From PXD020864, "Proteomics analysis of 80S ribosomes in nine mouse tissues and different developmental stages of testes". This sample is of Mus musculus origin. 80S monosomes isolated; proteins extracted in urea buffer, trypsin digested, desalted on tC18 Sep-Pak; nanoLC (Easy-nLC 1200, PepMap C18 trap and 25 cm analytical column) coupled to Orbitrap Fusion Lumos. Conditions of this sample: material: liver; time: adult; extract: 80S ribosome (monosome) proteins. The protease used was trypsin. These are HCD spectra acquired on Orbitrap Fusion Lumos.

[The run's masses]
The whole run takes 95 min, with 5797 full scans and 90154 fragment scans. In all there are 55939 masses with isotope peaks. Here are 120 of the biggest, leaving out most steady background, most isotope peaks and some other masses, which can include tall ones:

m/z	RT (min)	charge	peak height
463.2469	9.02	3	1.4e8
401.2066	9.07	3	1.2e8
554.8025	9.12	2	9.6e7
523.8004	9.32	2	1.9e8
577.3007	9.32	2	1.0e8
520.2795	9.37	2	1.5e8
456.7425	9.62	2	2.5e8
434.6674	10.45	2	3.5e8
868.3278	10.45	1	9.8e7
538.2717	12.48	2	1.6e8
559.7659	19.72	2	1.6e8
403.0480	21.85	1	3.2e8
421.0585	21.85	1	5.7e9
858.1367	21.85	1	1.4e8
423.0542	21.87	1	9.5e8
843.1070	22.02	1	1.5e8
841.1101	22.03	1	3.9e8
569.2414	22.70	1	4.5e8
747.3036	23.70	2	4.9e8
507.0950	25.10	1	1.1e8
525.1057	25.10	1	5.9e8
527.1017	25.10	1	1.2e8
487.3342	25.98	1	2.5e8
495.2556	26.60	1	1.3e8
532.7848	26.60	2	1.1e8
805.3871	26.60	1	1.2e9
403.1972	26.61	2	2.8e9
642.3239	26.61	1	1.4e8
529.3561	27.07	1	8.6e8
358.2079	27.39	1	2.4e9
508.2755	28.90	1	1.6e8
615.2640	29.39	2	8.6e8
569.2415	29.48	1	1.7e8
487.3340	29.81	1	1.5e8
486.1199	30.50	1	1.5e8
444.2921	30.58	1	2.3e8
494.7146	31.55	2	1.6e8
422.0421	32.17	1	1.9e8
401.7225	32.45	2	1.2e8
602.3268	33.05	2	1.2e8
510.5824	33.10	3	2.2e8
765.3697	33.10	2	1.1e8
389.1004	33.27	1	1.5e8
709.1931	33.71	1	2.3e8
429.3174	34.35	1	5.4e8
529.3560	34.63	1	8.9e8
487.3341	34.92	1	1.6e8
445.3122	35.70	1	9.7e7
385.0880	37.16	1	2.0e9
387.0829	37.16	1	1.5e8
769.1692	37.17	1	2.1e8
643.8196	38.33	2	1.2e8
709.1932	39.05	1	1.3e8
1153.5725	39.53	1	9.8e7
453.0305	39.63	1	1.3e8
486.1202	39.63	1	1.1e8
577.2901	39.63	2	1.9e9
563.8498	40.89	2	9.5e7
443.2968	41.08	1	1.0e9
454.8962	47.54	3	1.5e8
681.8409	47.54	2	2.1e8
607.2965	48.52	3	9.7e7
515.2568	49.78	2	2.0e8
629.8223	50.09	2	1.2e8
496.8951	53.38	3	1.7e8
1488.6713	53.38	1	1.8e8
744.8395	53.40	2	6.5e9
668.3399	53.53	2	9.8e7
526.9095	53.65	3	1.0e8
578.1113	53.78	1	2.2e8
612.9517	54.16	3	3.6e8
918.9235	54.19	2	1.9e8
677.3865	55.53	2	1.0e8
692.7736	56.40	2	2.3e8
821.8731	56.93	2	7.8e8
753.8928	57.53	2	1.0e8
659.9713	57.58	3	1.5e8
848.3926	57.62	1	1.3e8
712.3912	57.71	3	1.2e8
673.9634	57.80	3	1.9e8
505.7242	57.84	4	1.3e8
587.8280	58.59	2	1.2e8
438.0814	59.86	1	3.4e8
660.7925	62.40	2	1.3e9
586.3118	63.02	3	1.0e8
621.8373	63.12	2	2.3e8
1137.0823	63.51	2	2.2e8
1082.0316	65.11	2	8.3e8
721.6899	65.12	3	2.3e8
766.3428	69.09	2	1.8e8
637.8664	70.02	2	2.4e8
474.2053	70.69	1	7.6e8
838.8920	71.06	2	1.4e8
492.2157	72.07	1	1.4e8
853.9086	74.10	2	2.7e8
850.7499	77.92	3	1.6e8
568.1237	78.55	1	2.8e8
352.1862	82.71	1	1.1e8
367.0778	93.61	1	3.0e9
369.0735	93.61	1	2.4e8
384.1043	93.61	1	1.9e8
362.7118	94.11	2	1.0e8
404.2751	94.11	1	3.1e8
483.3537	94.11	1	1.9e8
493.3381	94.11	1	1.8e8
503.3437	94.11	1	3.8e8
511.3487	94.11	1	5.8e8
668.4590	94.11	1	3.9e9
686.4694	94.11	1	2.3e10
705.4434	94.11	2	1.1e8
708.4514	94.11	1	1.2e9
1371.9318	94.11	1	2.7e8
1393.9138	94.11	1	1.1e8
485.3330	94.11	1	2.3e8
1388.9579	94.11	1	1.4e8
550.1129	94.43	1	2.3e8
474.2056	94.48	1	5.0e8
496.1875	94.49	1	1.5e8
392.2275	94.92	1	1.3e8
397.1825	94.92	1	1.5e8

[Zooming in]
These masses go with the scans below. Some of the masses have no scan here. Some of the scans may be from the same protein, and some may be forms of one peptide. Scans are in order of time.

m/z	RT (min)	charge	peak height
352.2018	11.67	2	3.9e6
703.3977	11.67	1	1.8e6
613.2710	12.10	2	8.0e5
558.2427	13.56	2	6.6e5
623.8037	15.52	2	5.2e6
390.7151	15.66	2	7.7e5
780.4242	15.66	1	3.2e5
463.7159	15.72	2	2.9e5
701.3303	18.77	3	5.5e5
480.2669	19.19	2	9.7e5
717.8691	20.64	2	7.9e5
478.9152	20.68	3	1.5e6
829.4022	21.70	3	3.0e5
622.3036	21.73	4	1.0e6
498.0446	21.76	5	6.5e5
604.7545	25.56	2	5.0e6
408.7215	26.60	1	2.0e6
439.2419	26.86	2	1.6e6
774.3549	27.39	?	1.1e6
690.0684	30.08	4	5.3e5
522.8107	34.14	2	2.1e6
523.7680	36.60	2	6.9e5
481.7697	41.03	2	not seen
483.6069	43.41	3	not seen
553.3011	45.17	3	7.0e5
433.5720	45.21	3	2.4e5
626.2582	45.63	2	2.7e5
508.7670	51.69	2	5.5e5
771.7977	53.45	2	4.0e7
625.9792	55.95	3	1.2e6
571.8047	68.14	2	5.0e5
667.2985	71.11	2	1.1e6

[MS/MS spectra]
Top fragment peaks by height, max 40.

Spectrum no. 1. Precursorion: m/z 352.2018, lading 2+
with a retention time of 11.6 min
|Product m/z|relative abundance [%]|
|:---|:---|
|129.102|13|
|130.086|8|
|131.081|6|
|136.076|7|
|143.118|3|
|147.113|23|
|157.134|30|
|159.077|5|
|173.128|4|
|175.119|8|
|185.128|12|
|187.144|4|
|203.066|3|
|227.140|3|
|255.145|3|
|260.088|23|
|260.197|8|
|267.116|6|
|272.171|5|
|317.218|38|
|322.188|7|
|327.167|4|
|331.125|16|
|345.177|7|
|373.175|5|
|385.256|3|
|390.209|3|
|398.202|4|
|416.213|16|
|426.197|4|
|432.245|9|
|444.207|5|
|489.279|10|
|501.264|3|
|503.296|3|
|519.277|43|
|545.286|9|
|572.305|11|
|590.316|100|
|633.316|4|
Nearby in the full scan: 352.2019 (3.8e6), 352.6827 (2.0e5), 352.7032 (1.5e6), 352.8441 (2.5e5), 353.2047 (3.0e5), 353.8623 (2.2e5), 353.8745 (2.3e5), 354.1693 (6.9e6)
Assignment: IASDGLK [confident]
Explained peaks: y1-H2O at 129.102, y1-NH3 at 130.086, internal AS-CO at 131.081, y1 at 147.113, a2 at 157.134, internal AS at 159.077, b2 at 185.128, internal SD at 203.066, internal SDG at 260.088, y2 at 260.197, y3 at 317.218, internal ASDG at 331.125, a5 at 416.213, b5-H2O at 426.197, y4 at 432.245, b5 at 444.207, y5-H2O at 501.264, y5 at 519.277, y6-H2O at 572.305, y6 at 590.316

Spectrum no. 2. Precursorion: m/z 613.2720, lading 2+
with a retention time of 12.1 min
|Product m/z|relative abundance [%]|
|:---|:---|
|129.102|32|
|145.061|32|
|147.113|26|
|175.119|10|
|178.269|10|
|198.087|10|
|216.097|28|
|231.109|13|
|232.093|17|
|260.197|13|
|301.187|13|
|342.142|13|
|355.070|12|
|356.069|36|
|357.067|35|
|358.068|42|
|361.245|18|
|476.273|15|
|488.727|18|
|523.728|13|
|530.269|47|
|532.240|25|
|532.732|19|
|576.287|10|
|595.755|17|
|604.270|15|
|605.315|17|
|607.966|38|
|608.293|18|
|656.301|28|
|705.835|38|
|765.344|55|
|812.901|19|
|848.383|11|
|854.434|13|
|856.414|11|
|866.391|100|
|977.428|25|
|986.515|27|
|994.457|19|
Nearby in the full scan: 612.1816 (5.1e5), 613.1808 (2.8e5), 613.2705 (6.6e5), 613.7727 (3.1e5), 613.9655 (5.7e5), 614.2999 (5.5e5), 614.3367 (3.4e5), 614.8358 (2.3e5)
Assignment: SGSQTC[+57.0215]EDTLK [confident]
Explained peaks: y1-H2O at 129.102, b2 at 145.061, y1 at 147.113, internal SQ-H2O at 198.087, internal SQ at 216.097, b3 at 232.093, y2 at 260.197, b4-H2O at 342.142, y3 at 361.245, y4 at 476.273, y8-H2O++ at 488.727, y9-H2O++ at 532.240, y9-NH3++ at 532.732, precursor-H2O++ at 604.270, y5 at 605.315, y6 at 765.344, y7-H2O at 848.383, y7 at 866.391, y8-NH3 at 977.428, y8 at 994.457

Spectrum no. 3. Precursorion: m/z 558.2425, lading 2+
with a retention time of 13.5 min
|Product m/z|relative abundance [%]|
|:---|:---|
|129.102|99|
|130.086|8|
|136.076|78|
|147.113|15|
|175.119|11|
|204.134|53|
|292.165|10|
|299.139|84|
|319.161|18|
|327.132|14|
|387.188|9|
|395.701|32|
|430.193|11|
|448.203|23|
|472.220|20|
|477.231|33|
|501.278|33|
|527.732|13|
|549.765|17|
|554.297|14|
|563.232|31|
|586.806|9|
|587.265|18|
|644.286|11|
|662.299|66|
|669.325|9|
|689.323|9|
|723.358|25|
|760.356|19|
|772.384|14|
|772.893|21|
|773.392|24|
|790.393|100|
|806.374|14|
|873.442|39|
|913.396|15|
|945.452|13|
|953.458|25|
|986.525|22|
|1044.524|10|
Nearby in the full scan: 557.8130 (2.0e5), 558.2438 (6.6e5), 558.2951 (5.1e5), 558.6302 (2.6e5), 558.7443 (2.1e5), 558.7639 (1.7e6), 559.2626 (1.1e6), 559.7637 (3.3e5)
Assignment: [+43.0058]-EHC[+57.0215]EQLEK [doubtful]
Explained peaks: y1-H2O at 129.102, y1-NH3 at 130.086, y1 at 147.113, y7++ at 472.220, y6 at 806.374

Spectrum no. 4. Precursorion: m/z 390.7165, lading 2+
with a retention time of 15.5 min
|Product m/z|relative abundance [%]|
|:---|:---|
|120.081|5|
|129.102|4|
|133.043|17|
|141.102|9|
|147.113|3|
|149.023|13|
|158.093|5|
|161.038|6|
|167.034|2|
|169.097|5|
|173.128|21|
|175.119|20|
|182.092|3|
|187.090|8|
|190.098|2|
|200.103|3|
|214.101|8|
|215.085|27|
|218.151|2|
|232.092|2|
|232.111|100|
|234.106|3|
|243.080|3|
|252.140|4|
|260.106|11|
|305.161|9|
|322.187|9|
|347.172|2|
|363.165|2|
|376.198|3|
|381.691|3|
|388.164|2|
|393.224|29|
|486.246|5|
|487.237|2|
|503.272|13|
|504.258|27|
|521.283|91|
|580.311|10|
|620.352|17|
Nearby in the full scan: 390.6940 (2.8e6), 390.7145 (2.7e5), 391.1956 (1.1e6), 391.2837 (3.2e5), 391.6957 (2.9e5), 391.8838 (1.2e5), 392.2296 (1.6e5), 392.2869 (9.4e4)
Assignment: TVSFQAK [fairly confident]
Explained peaks: imm(F) at 120.081, y1-H2O at 129.102, y1 at 147.113, a2 at 173.128, y2 at 218.151, y5 at 580.311

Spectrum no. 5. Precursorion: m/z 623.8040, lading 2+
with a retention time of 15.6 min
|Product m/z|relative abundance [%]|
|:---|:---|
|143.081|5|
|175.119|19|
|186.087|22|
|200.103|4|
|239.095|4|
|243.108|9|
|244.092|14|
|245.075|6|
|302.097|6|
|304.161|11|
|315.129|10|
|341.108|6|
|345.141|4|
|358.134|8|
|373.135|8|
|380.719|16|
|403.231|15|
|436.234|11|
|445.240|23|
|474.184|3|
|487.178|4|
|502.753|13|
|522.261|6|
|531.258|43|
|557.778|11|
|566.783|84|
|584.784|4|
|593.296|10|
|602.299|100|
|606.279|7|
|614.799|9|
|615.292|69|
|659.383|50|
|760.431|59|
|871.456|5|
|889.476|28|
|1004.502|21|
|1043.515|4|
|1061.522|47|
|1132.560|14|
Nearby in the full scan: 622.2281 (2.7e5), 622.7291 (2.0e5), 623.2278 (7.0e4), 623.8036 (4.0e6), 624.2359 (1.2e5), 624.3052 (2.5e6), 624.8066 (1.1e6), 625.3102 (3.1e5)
Assignment: [+43.0058]-AAGDETGAKVER [leaning]
Explained peaks: y1 at 175.119, b2 at 186.087, b3 at 243.108, internal AGD at 244.092, internal DE at 245.075, internal GDE at 302.097, y2 at 304.161, b4 at 358.134, internal AGDE at 373.135, y7++ at 380.719, y3 at 403.231, y8-H2O++ at 436.234, y8++ at 445.240, b5 at 487.178, y9++ at 502.753, y10-H2O++ at 522.261, y11-H2O++ at 557.778, y11++ at 566.783, precursor-H2O++ at 614.799, precursor-NH3++ at 615.292, y6 at 659.383, y7 at 760.431, y8-H2O at 871.456, y8 at 889.476, y9 at 1004.502, y10-H2O at 1043.515, y10 at 1061.522, y11 at 1132.560

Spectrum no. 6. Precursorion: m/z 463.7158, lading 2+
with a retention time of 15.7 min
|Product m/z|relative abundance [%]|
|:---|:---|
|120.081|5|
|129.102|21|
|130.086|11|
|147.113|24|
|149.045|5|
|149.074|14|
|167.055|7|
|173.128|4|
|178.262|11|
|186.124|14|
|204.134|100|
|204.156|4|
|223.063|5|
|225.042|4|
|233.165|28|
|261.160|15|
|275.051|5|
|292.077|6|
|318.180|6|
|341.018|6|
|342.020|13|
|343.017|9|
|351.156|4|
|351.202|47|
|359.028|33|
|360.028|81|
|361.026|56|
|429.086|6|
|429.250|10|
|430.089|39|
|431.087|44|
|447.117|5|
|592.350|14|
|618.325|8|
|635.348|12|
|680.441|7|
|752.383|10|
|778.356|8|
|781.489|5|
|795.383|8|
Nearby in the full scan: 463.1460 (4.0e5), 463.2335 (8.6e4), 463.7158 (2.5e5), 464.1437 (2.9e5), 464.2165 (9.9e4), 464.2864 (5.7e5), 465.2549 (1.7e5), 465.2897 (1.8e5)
Assignment: MC[+57.0215]SMVK[+43.0058]K [doubtful]
Explained peaks: y1-H2O at 129.102, y1-NH3 at 130.086, y1 at 147.113, b2 at 292.077, y5++ at 318.180, y5-NH3 at 618.325, y5 at 635.348, y6-NH3 at 778.356, y6 at 795.383

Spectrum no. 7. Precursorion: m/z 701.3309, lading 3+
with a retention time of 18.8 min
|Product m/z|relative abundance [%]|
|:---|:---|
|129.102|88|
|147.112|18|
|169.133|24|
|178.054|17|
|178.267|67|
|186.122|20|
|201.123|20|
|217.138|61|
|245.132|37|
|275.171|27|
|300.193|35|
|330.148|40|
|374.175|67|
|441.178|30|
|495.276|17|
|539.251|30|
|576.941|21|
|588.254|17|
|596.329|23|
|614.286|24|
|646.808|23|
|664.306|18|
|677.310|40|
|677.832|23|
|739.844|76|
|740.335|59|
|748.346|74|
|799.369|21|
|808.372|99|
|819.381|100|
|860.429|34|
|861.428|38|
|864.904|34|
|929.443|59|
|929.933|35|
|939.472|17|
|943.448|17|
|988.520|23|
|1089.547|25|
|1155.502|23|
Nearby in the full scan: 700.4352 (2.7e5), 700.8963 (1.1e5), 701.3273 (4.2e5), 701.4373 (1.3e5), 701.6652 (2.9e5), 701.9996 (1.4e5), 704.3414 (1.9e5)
Assignment: LMELHGEGGSSGKAAGDETGAK [confident]
Explained peaks: y1-H2O at 129.102, y1 at 147.112, internal GK at 186.122, y2-NH3 at 201.123, a2 at 217.138, b2 at 245.132, y3 at 275.171, y7-H2O++ at 330.148, b3 at 374.175, y19+++ at 576.941, y15++ at 646.808, y7 at 677.310, b14++ at 677.832, y17++ at 739.844, y8 at 748.346, b17++ at 799.369, y18++ at 808.372, y9 at 819.381, y19++ at 864.904, y20++ at 929.443, b12 at 1155.502

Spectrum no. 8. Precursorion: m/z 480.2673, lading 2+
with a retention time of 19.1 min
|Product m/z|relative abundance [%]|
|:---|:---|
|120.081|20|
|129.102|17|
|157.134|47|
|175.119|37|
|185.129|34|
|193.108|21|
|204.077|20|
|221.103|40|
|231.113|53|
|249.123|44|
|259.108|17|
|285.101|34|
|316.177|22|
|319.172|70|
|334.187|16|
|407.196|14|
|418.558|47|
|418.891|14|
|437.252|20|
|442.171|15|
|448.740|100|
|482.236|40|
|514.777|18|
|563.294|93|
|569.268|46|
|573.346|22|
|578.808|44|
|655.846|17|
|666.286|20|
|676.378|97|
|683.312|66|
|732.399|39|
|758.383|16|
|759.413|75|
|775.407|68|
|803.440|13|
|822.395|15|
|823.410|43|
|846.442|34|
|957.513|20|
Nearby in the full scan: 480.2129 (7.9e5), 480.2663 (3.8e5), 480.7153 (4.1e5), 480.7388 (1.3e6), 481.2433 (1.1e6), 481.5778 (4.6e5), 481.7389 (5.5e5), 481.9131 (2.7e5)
Against scan 1, this peptide measures about 256.13 Da heavier. The peaks in common include that scan's b2. Shifted by that mass: scan 1's y3 to 573.346 (y5 here), y5 to 775.407 (y7 here), y6 to 846.442 (y8 here).
Assignment: IASDGLK[+43.0058]GR [fairly confident]
Explained peaks: a2 at 157.134, y1 at 175.119, b2 at 185.129, y5 at 573.346, y7-NH3 at 758.383, y7 at 775.407, y8 at 846.442

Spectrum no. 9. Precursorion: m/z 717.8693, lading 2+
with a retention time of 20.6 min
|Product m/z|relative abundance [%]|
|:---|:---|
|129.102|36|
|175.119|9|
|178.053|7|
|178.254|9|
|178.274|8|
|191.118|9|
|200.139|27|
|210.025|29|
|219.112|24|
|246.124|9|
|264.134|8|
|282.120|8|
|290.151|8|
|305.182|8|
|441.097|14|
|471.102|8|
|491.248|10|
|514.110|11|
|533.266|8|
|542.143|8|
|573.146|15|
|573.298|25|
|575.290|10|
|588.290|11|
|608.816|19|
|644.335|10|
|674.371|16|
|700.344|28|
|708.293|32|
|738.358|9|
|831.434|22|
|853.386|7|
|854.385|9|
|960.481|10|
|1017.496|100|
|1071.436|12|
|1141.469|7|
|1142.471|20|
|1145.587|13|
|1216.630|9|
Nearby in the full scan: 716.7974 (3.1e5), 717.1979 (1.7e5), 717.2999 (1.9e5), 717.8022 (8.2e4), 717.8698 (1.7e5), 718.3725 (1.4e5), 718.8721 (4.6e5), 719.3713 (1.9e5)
Assignment: FAAKGEGQLSAAER [confident]
Explained peaks: y1 at 175.119, a2 at 191.118, internal AK at 200.139, b2 at 219.112, b3 at 290.151, y5 at 533.266, y11++ at 573.298, y12++ at 608.816, y13++ at 644.335, y8 at 831.434, y9 at 960.481, y10 at 1017.496, y11 at 1145.587, y12 at 1216.630

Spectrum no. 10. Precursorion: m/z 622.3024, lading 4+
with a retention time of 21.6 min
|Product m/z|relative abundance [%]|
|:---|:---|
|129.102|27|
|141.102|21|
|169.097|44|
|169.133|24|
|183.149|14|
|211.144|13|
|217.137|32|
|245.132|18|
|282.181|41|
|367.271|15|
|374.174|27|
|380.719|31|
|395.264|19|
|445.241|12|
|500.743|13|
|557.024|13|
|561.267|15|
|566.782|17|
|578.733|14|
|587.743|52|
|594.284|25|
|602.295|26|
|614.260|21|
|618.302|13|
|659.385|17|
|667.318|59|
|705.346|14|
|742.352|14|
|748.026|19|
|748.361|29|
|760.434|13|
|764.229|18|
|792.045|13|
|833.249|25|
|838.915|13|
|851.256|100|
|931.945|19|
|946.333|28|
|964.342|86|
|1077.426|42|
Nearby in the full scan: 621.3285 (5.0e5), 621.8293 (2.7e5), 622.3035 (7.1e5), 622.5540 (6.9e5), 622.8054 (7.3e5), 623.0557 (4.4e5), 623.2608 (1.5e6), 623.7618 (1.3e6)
Against scan 7, the neutral mass is about 384.21 Da heavier. Shared peaks include that scan's b2 and b3. Shifted by that mass, divided by the ion's charge: scan 7's y3 to 659.385 (y6 here), y15++ to 838.915 (y18++ here), y17++ to 931.945 (y20++ here).
Assignment: LMELHGEGGSSGKAAGDETGAKVER [fairly confident]
Explained peaks: a2 at 217.137, b2 at 245.132, b3 at 374.174, y7++ at 380.719, y8++ at 445.241, y11++ at 566.782, y12++ at 602.295, y6 at 659.385, y21+++ at 667.318, y23+++ at 748.026, y23+++ isotope at 748.361, y7 at 760.434, y18++ at 838.915, y20++ at 931.945

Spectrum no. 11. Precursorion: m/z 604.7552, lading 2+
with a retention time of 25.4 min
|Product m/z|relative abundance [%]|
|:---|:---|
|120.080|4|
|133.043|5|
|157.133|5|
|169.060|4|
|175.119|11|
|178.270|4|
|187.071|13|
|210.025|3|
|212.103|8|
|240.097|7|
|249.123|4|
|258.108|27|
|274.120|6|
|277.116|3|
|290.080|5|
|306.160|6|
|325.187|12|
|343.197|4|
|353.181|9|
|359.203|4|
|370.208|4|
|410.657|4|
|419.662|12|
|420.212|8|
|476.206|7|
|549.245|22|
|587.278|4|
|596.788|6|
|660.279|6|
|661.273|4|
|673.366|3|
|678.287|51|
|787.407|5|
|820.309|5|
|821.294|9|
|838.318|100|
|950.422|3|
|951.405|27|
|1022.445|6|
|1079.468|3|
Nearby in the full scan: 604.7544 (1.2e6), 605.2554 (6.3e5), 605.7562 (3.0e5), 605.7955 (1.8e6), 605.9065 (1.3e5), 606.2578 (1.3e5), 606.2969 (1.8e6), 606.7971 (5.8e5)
Assignment: EGALC[+57.0215]EENMR [confident]
Explained peaks: imm(C(cam)) at 133.043, b2-H2O at 169.060, y1 at 175.119, b2 at 187.071, b3-H2O at 240.097, b3 at 258.108, internal LC[+57.0215] at 274.120, internal C[+57.0215]E at 290.080, y2 at 306.160, b4-H2O at 353.181, y6-H2O++ at 410.657, y6++ at 419.662, y7++ at 476.206, y4 at 549.245, y5 at 678.287, y6-H2O at 820.309, y6-NH3 at 821.294, y6 at 838.318, y7 at 951.405, y8 at 1022.445, y9 at 1079.468

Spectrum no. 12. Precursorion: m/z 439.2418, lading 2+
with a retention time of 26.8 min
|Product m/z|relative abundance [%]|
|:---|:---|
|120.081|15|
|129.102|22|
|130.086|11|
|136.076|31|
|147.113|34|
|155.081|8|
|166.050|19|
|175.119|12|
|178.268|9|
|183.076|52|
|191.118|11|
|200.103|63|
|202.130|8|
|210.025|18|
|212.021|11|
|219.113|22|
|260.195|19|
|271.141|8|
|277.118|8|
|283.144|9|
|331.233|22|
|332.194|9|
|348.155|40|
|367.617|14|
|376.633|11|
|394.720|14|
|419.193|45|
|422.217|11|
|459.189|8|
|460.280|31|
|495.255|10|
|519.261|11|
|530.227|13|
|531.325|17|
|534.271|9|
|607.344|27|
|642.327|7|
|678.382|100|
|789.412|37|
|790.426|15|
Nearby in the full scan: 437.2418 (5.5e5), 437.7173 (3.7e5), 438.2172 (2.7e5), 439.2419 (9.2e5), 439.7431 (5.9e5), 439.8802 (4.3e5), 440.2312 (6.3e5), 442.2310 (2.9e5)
Assignment: AQAFEAIK [confident]
Explained peaks: imm(F) at 120.081, y1-H2O at 129.102, y1-NH3 at 130.086, y1 at 147.113, b2-NH3 at 183.076, internal AF-CO at 191.118, b2 at 200.103, internal AF at 219.113, y2 at 260.195, b3 at 271.141, internal FE at 277.118, y3 at 331.233, internal AFE at 348.155, y7-H2O++ at 394.720, internal AFEA at 419.193, y4 at 460.280, b5-NH3 at 530.227, y5 at 607.344, y6 at 678.382, y7-NH3 at 789.412

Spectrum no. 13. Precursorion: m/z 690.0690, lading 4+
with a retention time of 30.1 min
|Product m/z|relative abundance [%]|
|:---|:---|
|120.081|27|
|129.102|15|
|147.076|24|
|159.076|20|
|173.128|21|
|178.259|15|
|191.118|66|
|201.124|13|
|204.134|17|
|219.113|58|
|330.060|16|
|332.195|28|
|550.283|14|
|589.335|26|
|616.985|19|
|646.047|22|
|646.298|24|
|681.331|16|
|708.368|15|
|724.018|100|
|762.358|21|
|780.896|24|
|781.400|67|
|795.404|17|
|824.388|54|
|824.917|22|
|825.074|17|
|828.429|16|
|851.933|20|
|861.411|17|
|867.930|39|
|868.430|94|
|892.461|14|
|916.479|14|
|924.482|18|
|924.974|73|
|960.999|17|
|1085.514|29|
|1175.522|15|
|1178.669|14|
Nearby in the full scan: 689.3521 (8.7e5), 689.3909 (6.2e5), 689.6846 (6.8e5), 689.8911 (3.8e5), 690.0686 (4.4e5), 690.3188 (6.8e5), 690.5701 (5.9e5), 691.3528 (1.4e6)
Assignment: TGQGEDPSSDELDKEQHDVTNATRK [fairly confident]
Explained peaks: y1-H2O at 129.102, b2 at 159.076, y5 at 589.335, y19+++ at 724.018, y20+++ at 762.358, y22+++ at 824.388, y15++ at 892.461, y19++ at 1085.514

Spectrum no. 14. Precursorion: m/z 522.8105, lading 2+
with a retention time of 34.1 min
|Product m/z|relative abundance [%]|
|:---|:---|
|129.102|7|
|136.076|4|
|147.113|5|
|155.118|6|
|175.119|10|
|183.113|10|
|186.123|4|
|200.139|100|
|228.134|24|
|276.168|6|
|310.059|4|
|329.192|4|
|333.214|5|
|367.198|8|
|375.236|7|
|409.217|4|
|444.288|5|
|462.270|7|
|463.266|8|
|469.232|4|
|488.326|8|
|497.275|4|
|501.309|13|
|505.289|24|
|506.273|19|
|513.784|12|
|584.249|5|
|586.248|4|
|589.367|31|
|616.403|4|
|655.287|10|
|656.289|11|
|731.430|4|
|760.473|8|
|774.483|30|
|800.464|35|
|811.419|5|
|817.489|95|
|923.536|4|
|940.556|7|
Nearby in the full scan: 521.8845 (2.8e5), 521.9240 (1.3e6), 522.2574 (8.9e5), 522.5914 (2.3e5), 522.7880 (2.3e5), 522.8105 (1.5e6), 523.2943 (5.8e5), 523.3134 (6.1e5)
Assignment: NIGK[+43.0058]TLVTR [fairly confident]
Explained peaks: y1 at 175.119, a2 at 200.139, b2 at 228.134, y2 at 276.168, y3 at 375.236, y5 at 589.367, y6 at 760.473, y7-NH3 at 800.464, y7 at 817.489

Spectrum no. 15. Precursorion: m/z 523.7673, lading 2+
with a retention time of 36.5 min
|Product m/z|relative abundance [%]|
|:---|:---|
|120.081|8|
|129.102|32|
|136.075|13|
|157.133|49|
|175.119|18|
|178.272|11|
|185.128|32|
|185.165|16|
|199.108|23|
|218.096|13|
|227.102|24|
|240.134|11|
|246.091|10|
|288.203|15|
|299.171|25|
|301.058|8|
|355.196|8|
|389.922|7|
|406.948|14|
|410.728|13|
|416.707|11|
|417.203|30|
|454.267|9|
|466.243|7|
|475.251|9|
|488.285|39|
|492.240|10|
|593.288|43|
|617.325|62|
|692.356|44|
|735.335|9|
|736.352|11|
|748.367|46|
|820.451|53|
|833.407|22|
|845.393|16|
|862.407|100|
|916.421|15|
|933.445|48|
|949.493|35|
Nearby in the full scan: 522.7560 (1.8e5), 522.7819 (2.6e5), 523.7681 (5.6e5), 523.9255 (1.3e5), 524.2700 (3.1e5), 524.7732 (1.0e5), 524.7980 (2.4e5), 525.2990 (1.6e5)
Assignment: LANMEAEIR [confident]
Explained peaks: a2 at 157.133, y1 at 175.119, b2 at 185.128, internal NM-CO at 218.096, internal NM at 246.091, y2 at 288.203, b3 at 299.171, y4 at 488.285, y5 at 617.325, y6 at 748.367, y7 at 862.407, y8-NH3 at 916.421, y8 at 933.445

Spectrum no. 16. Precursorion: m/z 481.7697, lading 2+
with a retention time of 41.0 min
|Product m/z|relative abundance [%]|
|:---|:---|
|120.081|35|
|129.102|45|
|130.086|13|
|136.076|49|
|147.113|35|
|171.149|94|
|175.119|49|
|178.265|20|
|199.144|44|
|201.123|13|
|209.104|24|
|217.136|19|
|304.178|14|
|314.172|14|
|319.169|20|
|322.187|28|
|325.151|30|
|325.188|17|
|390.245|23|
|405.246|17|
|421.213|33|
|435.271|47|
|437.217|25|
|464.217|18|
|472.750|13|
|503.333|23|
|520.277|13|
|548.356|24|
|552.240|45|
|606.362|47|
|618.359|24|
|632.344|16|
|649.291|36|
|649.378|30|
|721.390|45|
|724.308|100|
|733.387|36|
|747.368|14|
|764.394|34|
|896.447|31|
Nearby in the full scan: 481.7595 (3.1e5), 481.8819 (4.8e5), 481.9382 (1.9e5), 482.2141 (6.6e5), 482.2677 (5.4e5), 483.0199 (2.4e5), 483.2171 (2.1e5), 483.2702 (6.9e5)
Assignment: VVDPFSK[+43.0058]K [fairly confident]
Explained peaks: imm(F) at 120.081, y1-H2O at 129.102, y1-NH3 at 130.086, y1 at 147.113, a2 at 171.149, b2 at 199.144, b3 at 314.172, y5++ at 325.188, y3 at 405.246, y5-NH3 at 632.344, y6-NH3 at 747.368, y6 at 764.394

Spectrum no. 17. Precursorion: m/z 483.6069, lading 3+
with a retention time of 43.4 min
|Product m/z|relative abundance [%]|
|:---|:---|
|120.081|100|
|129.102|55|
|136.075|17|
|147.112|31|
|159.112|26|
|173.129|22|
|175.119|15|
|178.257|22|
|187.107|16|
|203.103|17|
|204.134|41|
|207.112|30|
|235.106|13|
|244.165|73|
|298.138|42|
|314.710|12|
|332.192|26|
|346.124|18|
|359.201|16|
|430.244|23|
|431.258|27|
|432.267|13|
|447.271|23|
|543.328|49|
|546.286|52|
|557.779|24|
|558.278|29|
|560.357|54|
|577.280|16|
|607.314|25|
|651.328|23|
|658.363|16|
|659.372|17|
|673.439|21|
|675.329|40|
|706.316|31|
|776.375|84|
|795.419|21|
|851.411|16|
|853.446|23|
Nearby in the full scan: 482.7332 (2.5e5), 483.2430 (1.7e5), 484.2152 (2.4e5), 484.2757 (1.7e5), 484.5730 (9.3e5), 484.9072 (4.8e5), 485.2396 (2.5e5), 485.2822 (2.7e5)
Assignment: KFK[+43.0058]LITEDVQGK [tentative] / [+43.0058]-KFKLITEDVQGK [doubtful] / K[+43.0058]FKLITEDVQGK [doubtful]
Explained peaks under the best match: imm(F) at 120.081, y1-H2O at 129.102, y1 at 147.112, y2-NH3 at 187.107, y2 at 204.134, y3 at 332.192, internal TED at 346.124, b3-NH3 at 430.244, y4 at 431.258, b3 at 447.271, b4-NH3 at 543.328, y5 at 546.286, b4 at 560.357, b5 at 673.439, y6 at 675.329, y7 at 776.375

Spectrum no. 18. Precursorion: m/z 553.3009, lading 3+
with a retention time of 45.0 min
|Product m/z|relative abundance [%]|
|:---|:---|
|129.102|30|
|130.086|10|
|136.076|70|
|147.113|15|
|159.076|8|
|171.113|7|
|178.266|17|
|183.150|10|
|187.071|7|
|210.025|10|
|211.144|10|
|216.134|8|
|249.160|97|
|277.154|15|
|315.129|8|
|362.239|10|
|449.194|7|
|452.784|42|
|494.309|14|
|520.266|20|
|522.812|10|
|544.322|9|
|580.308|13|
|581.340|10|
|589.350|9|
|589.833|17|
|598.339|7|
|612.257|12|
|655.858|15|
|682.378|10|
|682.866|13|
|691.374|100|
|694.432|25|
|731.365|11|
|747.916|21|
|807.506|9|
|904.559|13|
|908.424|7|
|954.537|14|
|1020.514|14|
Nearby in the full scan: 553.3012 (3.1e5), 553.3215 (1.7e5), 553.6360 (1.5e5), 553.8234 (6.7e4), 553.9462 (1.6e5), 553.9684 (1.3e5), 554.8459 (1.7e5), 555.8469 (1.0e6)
Assignment: YIADQLDHLNISKK [confident]
Explained peaks: y1-H2O at 129.102, y1-NH3 at 130.086, imm(Y) at 136.076, y1 at 147.113, internal AD-CO at 159.076, internal AD at 187.071, internal SK at 216.134, a2 at 249.160, b2 at 277.154, internal ADQ at 315.129, y3 at 362.239, y10-NH3++ at 589.833, y10++ at 598.339, y11++ at 655.858, y12-NH3++ at 682.866, y12++ at 691.374, y13++ at 747.916, y8 at 954.537

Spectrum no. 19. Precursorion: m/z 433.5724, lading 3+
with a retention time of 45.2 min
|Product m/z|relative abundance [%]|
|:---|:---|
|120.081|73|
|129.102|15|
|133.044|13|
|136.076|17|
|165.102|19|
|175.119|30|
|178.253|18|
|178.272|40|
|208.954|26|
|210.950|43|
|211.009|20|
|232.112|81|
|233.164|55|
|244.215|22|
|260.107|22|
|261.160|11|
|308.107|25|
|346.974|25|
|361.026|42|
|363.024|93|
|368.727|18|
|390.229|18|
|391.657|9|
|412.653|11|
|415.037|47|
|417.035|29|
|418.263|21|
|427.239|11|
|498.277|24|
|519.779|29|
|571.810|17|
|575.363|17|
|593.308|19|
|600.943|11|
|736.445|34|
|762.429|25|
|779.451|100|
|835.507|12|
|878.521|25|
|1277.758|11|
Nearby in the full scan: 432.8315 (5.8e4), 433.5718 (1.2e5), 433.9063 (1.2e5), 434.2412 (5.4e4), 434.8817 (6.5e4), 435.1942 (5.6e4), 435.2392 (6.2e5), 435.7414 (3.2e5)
Assignment: LFC[+57.0215]VGFTK[+43.0058]KR [tentative] / LFC[+57.0215]VGFTKK[+43.0058]R [doubtful]
Explained peaks under the best match: imm(F) at 120.081, imm(C(cam)) at 133.044, y1 at 175.119, a2 at 233.164, b2 at 261.160, y6++ at 390.229, y8++ at 519.779, y4 at 575.363, y9++ at 593.308, y6-NH3 at 762.429, y6 at 779.451, y7 at 878.521

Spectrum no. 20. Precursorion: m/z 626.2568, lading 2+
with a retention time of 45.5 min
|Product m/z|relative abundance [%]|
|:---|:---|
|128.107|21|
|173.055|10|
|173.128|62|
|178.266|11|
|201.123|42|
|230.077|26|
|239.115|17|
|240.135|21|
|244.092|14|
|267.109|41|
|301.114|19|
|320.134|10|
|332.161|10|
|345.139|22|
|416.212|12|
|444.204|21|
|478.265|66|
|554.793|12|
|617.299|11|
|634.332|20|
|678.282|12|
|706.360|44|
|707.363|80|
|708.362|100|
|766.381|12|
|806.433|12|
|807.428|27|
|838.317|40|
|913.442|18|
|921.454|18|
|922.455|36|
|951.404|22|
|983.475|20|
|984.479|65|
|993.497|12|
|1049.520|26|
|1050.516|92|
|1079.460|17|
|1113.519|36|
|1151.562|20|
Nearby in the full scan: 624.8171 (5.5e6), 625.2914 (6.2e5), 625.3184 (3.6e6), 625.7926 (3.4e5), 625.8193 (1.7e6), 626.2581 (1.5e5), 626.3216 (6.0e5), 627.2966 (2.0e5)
Assignment: [+43.0058]-EGALC[+57.0215]EENMR [tentative]
Explained peaks: b1 at 173.055, b2 at 230.077, b3 at 301.114, y5 at 678.282, y6 at 838.317, y7 at 951.404, y9 at 1079.460

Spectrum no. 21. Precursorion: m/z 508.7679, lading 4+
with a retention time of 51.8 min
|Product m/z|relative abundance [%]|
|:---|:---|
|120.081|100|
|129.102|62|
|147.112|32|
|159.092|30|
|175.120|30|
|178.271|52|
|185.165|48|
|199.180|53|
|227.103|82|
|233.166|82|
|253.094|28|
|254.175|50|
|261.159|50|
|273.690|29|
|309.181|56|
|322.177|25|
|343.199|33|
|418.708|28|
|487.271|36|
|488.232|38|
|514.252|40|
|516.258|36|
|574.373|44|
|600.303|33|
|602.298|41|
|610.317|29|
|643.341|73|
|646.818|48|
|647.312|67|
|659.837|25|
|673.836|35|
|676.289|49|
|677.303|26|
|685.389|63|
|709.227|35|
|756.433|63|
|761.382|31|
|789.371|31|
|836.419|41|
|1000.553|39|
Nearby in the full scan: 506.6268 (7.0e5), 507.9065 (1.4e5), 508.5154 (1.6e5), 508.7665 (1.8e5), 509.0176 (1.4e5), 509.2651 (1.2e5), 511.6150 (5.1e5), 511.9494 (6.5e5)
Assignment: LIDHMVQGHPAFPELQAK at M+1 [leaning]
Explained peaks: imm(F) at 120.081, y1-H2O at 129.102, y1 at 147.112, a2 at 199.180, y6++ at 343.199, b9++ at 516.258, b11++ at 600.303, y16+++ at 602.298, b12++ at 673.836, y6 at 685.389, y15-H2O++ at 836.419, y9 at 1000.553

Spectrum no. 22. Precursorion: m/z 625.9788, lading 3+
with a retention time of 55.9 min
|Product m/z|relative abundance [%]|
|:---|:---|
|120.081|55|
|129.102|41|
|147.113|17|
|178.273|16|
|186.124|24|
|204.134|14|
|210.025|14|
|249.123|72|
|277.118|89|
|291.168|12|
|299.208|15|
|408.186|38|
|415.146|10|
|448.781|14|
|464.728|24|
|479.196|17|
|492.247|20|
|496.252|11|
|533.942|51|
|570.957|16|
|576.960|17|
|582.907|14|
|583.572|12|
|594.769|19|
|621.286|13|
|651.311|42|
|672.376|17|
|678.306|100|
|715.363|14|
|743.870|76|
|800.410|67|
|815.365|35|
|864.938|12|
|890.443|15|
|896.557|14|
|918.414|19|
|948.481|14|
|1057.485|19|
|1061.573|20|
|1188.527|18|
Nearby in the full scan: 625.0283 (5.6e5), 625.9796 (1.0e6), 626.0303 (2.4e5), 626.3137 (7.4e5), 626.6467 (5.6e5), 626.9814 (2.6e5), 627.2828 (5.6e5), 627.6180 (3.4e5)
Assignment: FELGKLMELHGEGGSSGK [confident]
Explained peaks: imm(F) at 120.081, y1-H2O at 129.102, y1 at 147.113, y2-H2O at 186.124, y2 at 204.134, a2 at 249.123, b2 at 277.118, y3 at 291.168, internal LGK at 299.208, y9++ at 408.186, y10++ at 464.728, y6 at 492.247, y15+++ at 496.252, y16+++ at 533.942, y17+++ at 576.960, y12++ at 594.769, y7 at 621.286, y13++ at 651.311, y8 at 678.306, y14++ at 715.363, y15++ at 743.870, y16++ at 800.410, y9 at 815.365, y17++ at 864.938, b8 at 948.481, y11 at 1057.485, b9 at 1061.573, y12 at 1188.527

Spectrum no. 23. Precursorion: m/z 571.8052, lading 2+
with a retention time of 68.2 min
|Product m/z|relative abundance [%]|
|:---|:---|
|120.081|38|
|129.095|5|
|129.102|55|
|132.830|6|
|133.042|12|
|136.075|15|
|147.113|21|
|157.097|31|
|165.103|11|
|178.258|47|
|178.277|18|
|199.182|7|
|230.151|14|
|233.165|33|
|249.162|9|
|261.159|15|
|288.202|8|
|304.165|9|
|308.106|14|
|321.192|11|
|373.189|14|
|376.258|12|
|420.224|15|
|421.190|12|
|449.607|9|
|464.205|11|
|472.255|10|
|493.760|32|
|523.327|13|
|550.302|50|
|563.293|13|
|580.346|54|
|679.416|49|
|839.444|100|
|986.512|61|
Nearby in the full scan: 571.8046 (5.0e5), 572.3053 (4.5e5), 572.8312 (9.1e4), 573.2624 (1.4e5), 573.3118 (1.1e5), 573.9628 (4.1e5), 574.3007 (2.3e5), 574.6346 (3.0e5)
Assignment: [+43.0058]-LFC[+57.0215]VGFTKK [fairly confident]
Explained peaks: imm(F) at 120.081, a1 at 129.102, imm(C(cam)) at 133.042, y1 at 147.113, b1 at 157.097, internal TK at 230.151, b2 at 304.165, internal FC[+57.0215] at 308.106, y3 at 376.258, y7++ at 420.224, y8++ at 493.760, y4 at 523.327, precursor-NH3++ at 563.293, y5 at 580.346, y6 at 679.416, y7 at 839.444, y8 at 986.512

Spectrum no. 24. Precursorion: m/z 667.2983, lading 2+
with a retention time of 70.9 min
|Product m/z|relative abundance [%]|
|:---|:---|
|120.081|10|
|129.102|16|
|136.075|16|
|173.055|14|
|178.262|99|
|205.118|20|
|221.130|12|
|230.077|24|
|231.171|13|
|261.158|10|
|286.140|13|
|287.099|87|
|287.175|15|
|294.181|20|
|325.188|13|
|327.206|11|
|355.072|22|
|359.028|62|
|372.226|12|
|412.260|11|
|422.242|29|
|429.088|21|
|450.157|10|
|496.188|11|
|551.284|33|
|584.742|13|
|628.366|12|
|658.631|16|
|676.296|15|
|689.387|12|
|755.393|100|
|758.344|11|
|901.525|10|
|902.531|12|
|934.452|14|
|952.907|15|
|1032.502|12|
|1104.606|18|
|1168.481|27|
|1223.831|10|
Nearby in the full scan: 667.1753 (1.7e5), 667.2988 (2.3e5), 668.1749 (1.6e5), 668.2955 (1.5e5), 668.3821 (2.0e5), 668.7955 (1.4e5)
Assignment: [+43.0058]-ADGYEPPVQESV [tentative]
Explained peaks: imm(Y) at 136.075, y2 at 205.118, b2 at 230.077, b3 at 287.099, internal PPV at 294.181, internal PVQ at 325.188, internal PPVQ at 422.242, b4 at 450.157, internal PPVQE at 551.284, y7 at 755.393

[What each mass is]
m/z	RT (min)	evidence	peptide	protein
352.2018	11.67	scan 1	IASDGLK	Rps3a
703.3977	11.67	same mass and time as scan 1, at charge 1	IASDGLK	Rps3a
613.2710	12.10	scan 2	SGSQTC[+57.0215]EDTLK	Mbl1
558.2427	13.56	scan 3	[+43.0058]-EHC[+57.0215]EQLEK (only a guess)	Uqcrh, if the peptide is right
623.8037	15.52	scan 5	[+43.0058]-AAGDETGAKVER (uncertain)	Rps3a, if the peptide is right
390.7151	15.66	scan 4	TVSFQAK	Mrpl57
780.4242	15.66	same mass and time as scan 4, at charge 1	TVSFQAK	Mrpl57
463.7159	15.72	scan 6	MC[+57.0215]SMVK[+43.0058]K (only a guess)	Rps3a, if the peptide is right
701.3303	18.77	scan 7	LMELHGEGGSSGKAAGDETGAK	Rps3a
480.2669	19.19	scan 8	IASDGLK[+43.0058]GR	Rps3a
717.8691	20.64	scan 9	FAAKGEGQLSAAER	Eef2
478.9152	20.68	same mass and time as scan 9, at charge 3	FAAKGEGQLSAAER	Eef2
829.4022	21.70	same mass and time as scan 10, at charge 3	LMELHGEGGSSGKAAGDETGAKVER	Rps3a
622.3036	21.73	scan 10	LMELHGEGGSSGKAAGDETGAKVER	Rps3a
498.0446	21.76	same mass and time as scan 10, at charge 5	LMELHGEGGSSGKAAGDETGAKVER	Rps3a
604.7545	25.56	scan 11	EGALC[+57.0215]EENMR	Eef2
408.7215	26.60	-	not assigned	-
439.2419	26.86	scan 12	AQAFEAIK	Mrpl57
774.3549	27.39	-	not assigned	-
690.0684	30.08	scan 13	TGQGEDPSSDELDKEQHDVTNATRK	Ufl1
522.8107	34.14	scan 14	NIGK[+43.0058]TLVTR	Rps3a
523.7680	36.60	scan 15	LANMEAEIR	Mbl1
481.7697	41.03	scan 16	VVDPFSK[+43.0058]K	Rps3a
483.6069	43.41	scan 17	KFK[+43.0058]LITEDVQGK (site uncertain)	Rps3a
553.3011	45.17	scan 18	YIADQLDHLNISKK	Mrpl57
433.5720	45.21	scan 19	LFC[+57.0215]VGFTK[+43.0058]KR (site uncertain)	Rps3a
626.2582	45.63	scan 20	[+43.0058]-EGALC[+57.0215]EENMR (only a guess)	Eef2, if the peptide is right
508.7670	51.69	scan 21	LIDHMVQGHPAFPELQAK at M+1 (uncertain)	Fggy, if the peptide is right
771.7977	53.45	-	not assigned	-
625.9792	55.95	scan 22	FELGKLMELHGEGGSSGK	Rps3a
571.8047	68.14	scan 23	[+43.0058]-LFC[+57.0215]VGFTKK	Rps3a
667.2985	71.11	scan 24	[+43.0058]-ADGYEPPVQESV (only a guess)	Rps3a, if the peptide is right

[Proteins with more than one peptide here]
- Scans 1, 7, 8, 10, 14, 16, 17, 19, 22 and 23: 10 peptides of Small ribosomal subunit protein eS1 (Rps3a, P97351). These scans cover residues 21-28, 43-51, 57-65, 83-94, 137-146 and 223-252 of its 264 residues. Scans 5, 6 and 24 may belong here too.
- Scans 2 and 15: 2 peptides of Mannose-binding protein A (Mbl1, P39039). These scans cover residues 19-29 and 96-104 of its 239 residues.
- Scans 4, 12 and 18: 3 peptides of Large ribosomal subunit protein mL63 (Mrpl57, Q9CQF8). These scans cover residues 26-32, 68-75 and 87-100 of its 102 residues.
- Scans 9 and 11: 2 peptides of Elongation factor 2 (Eef2, P58252). These scans cover residues 236-249 and 689-698 of its 858 residues. Scan 20 may belong here too.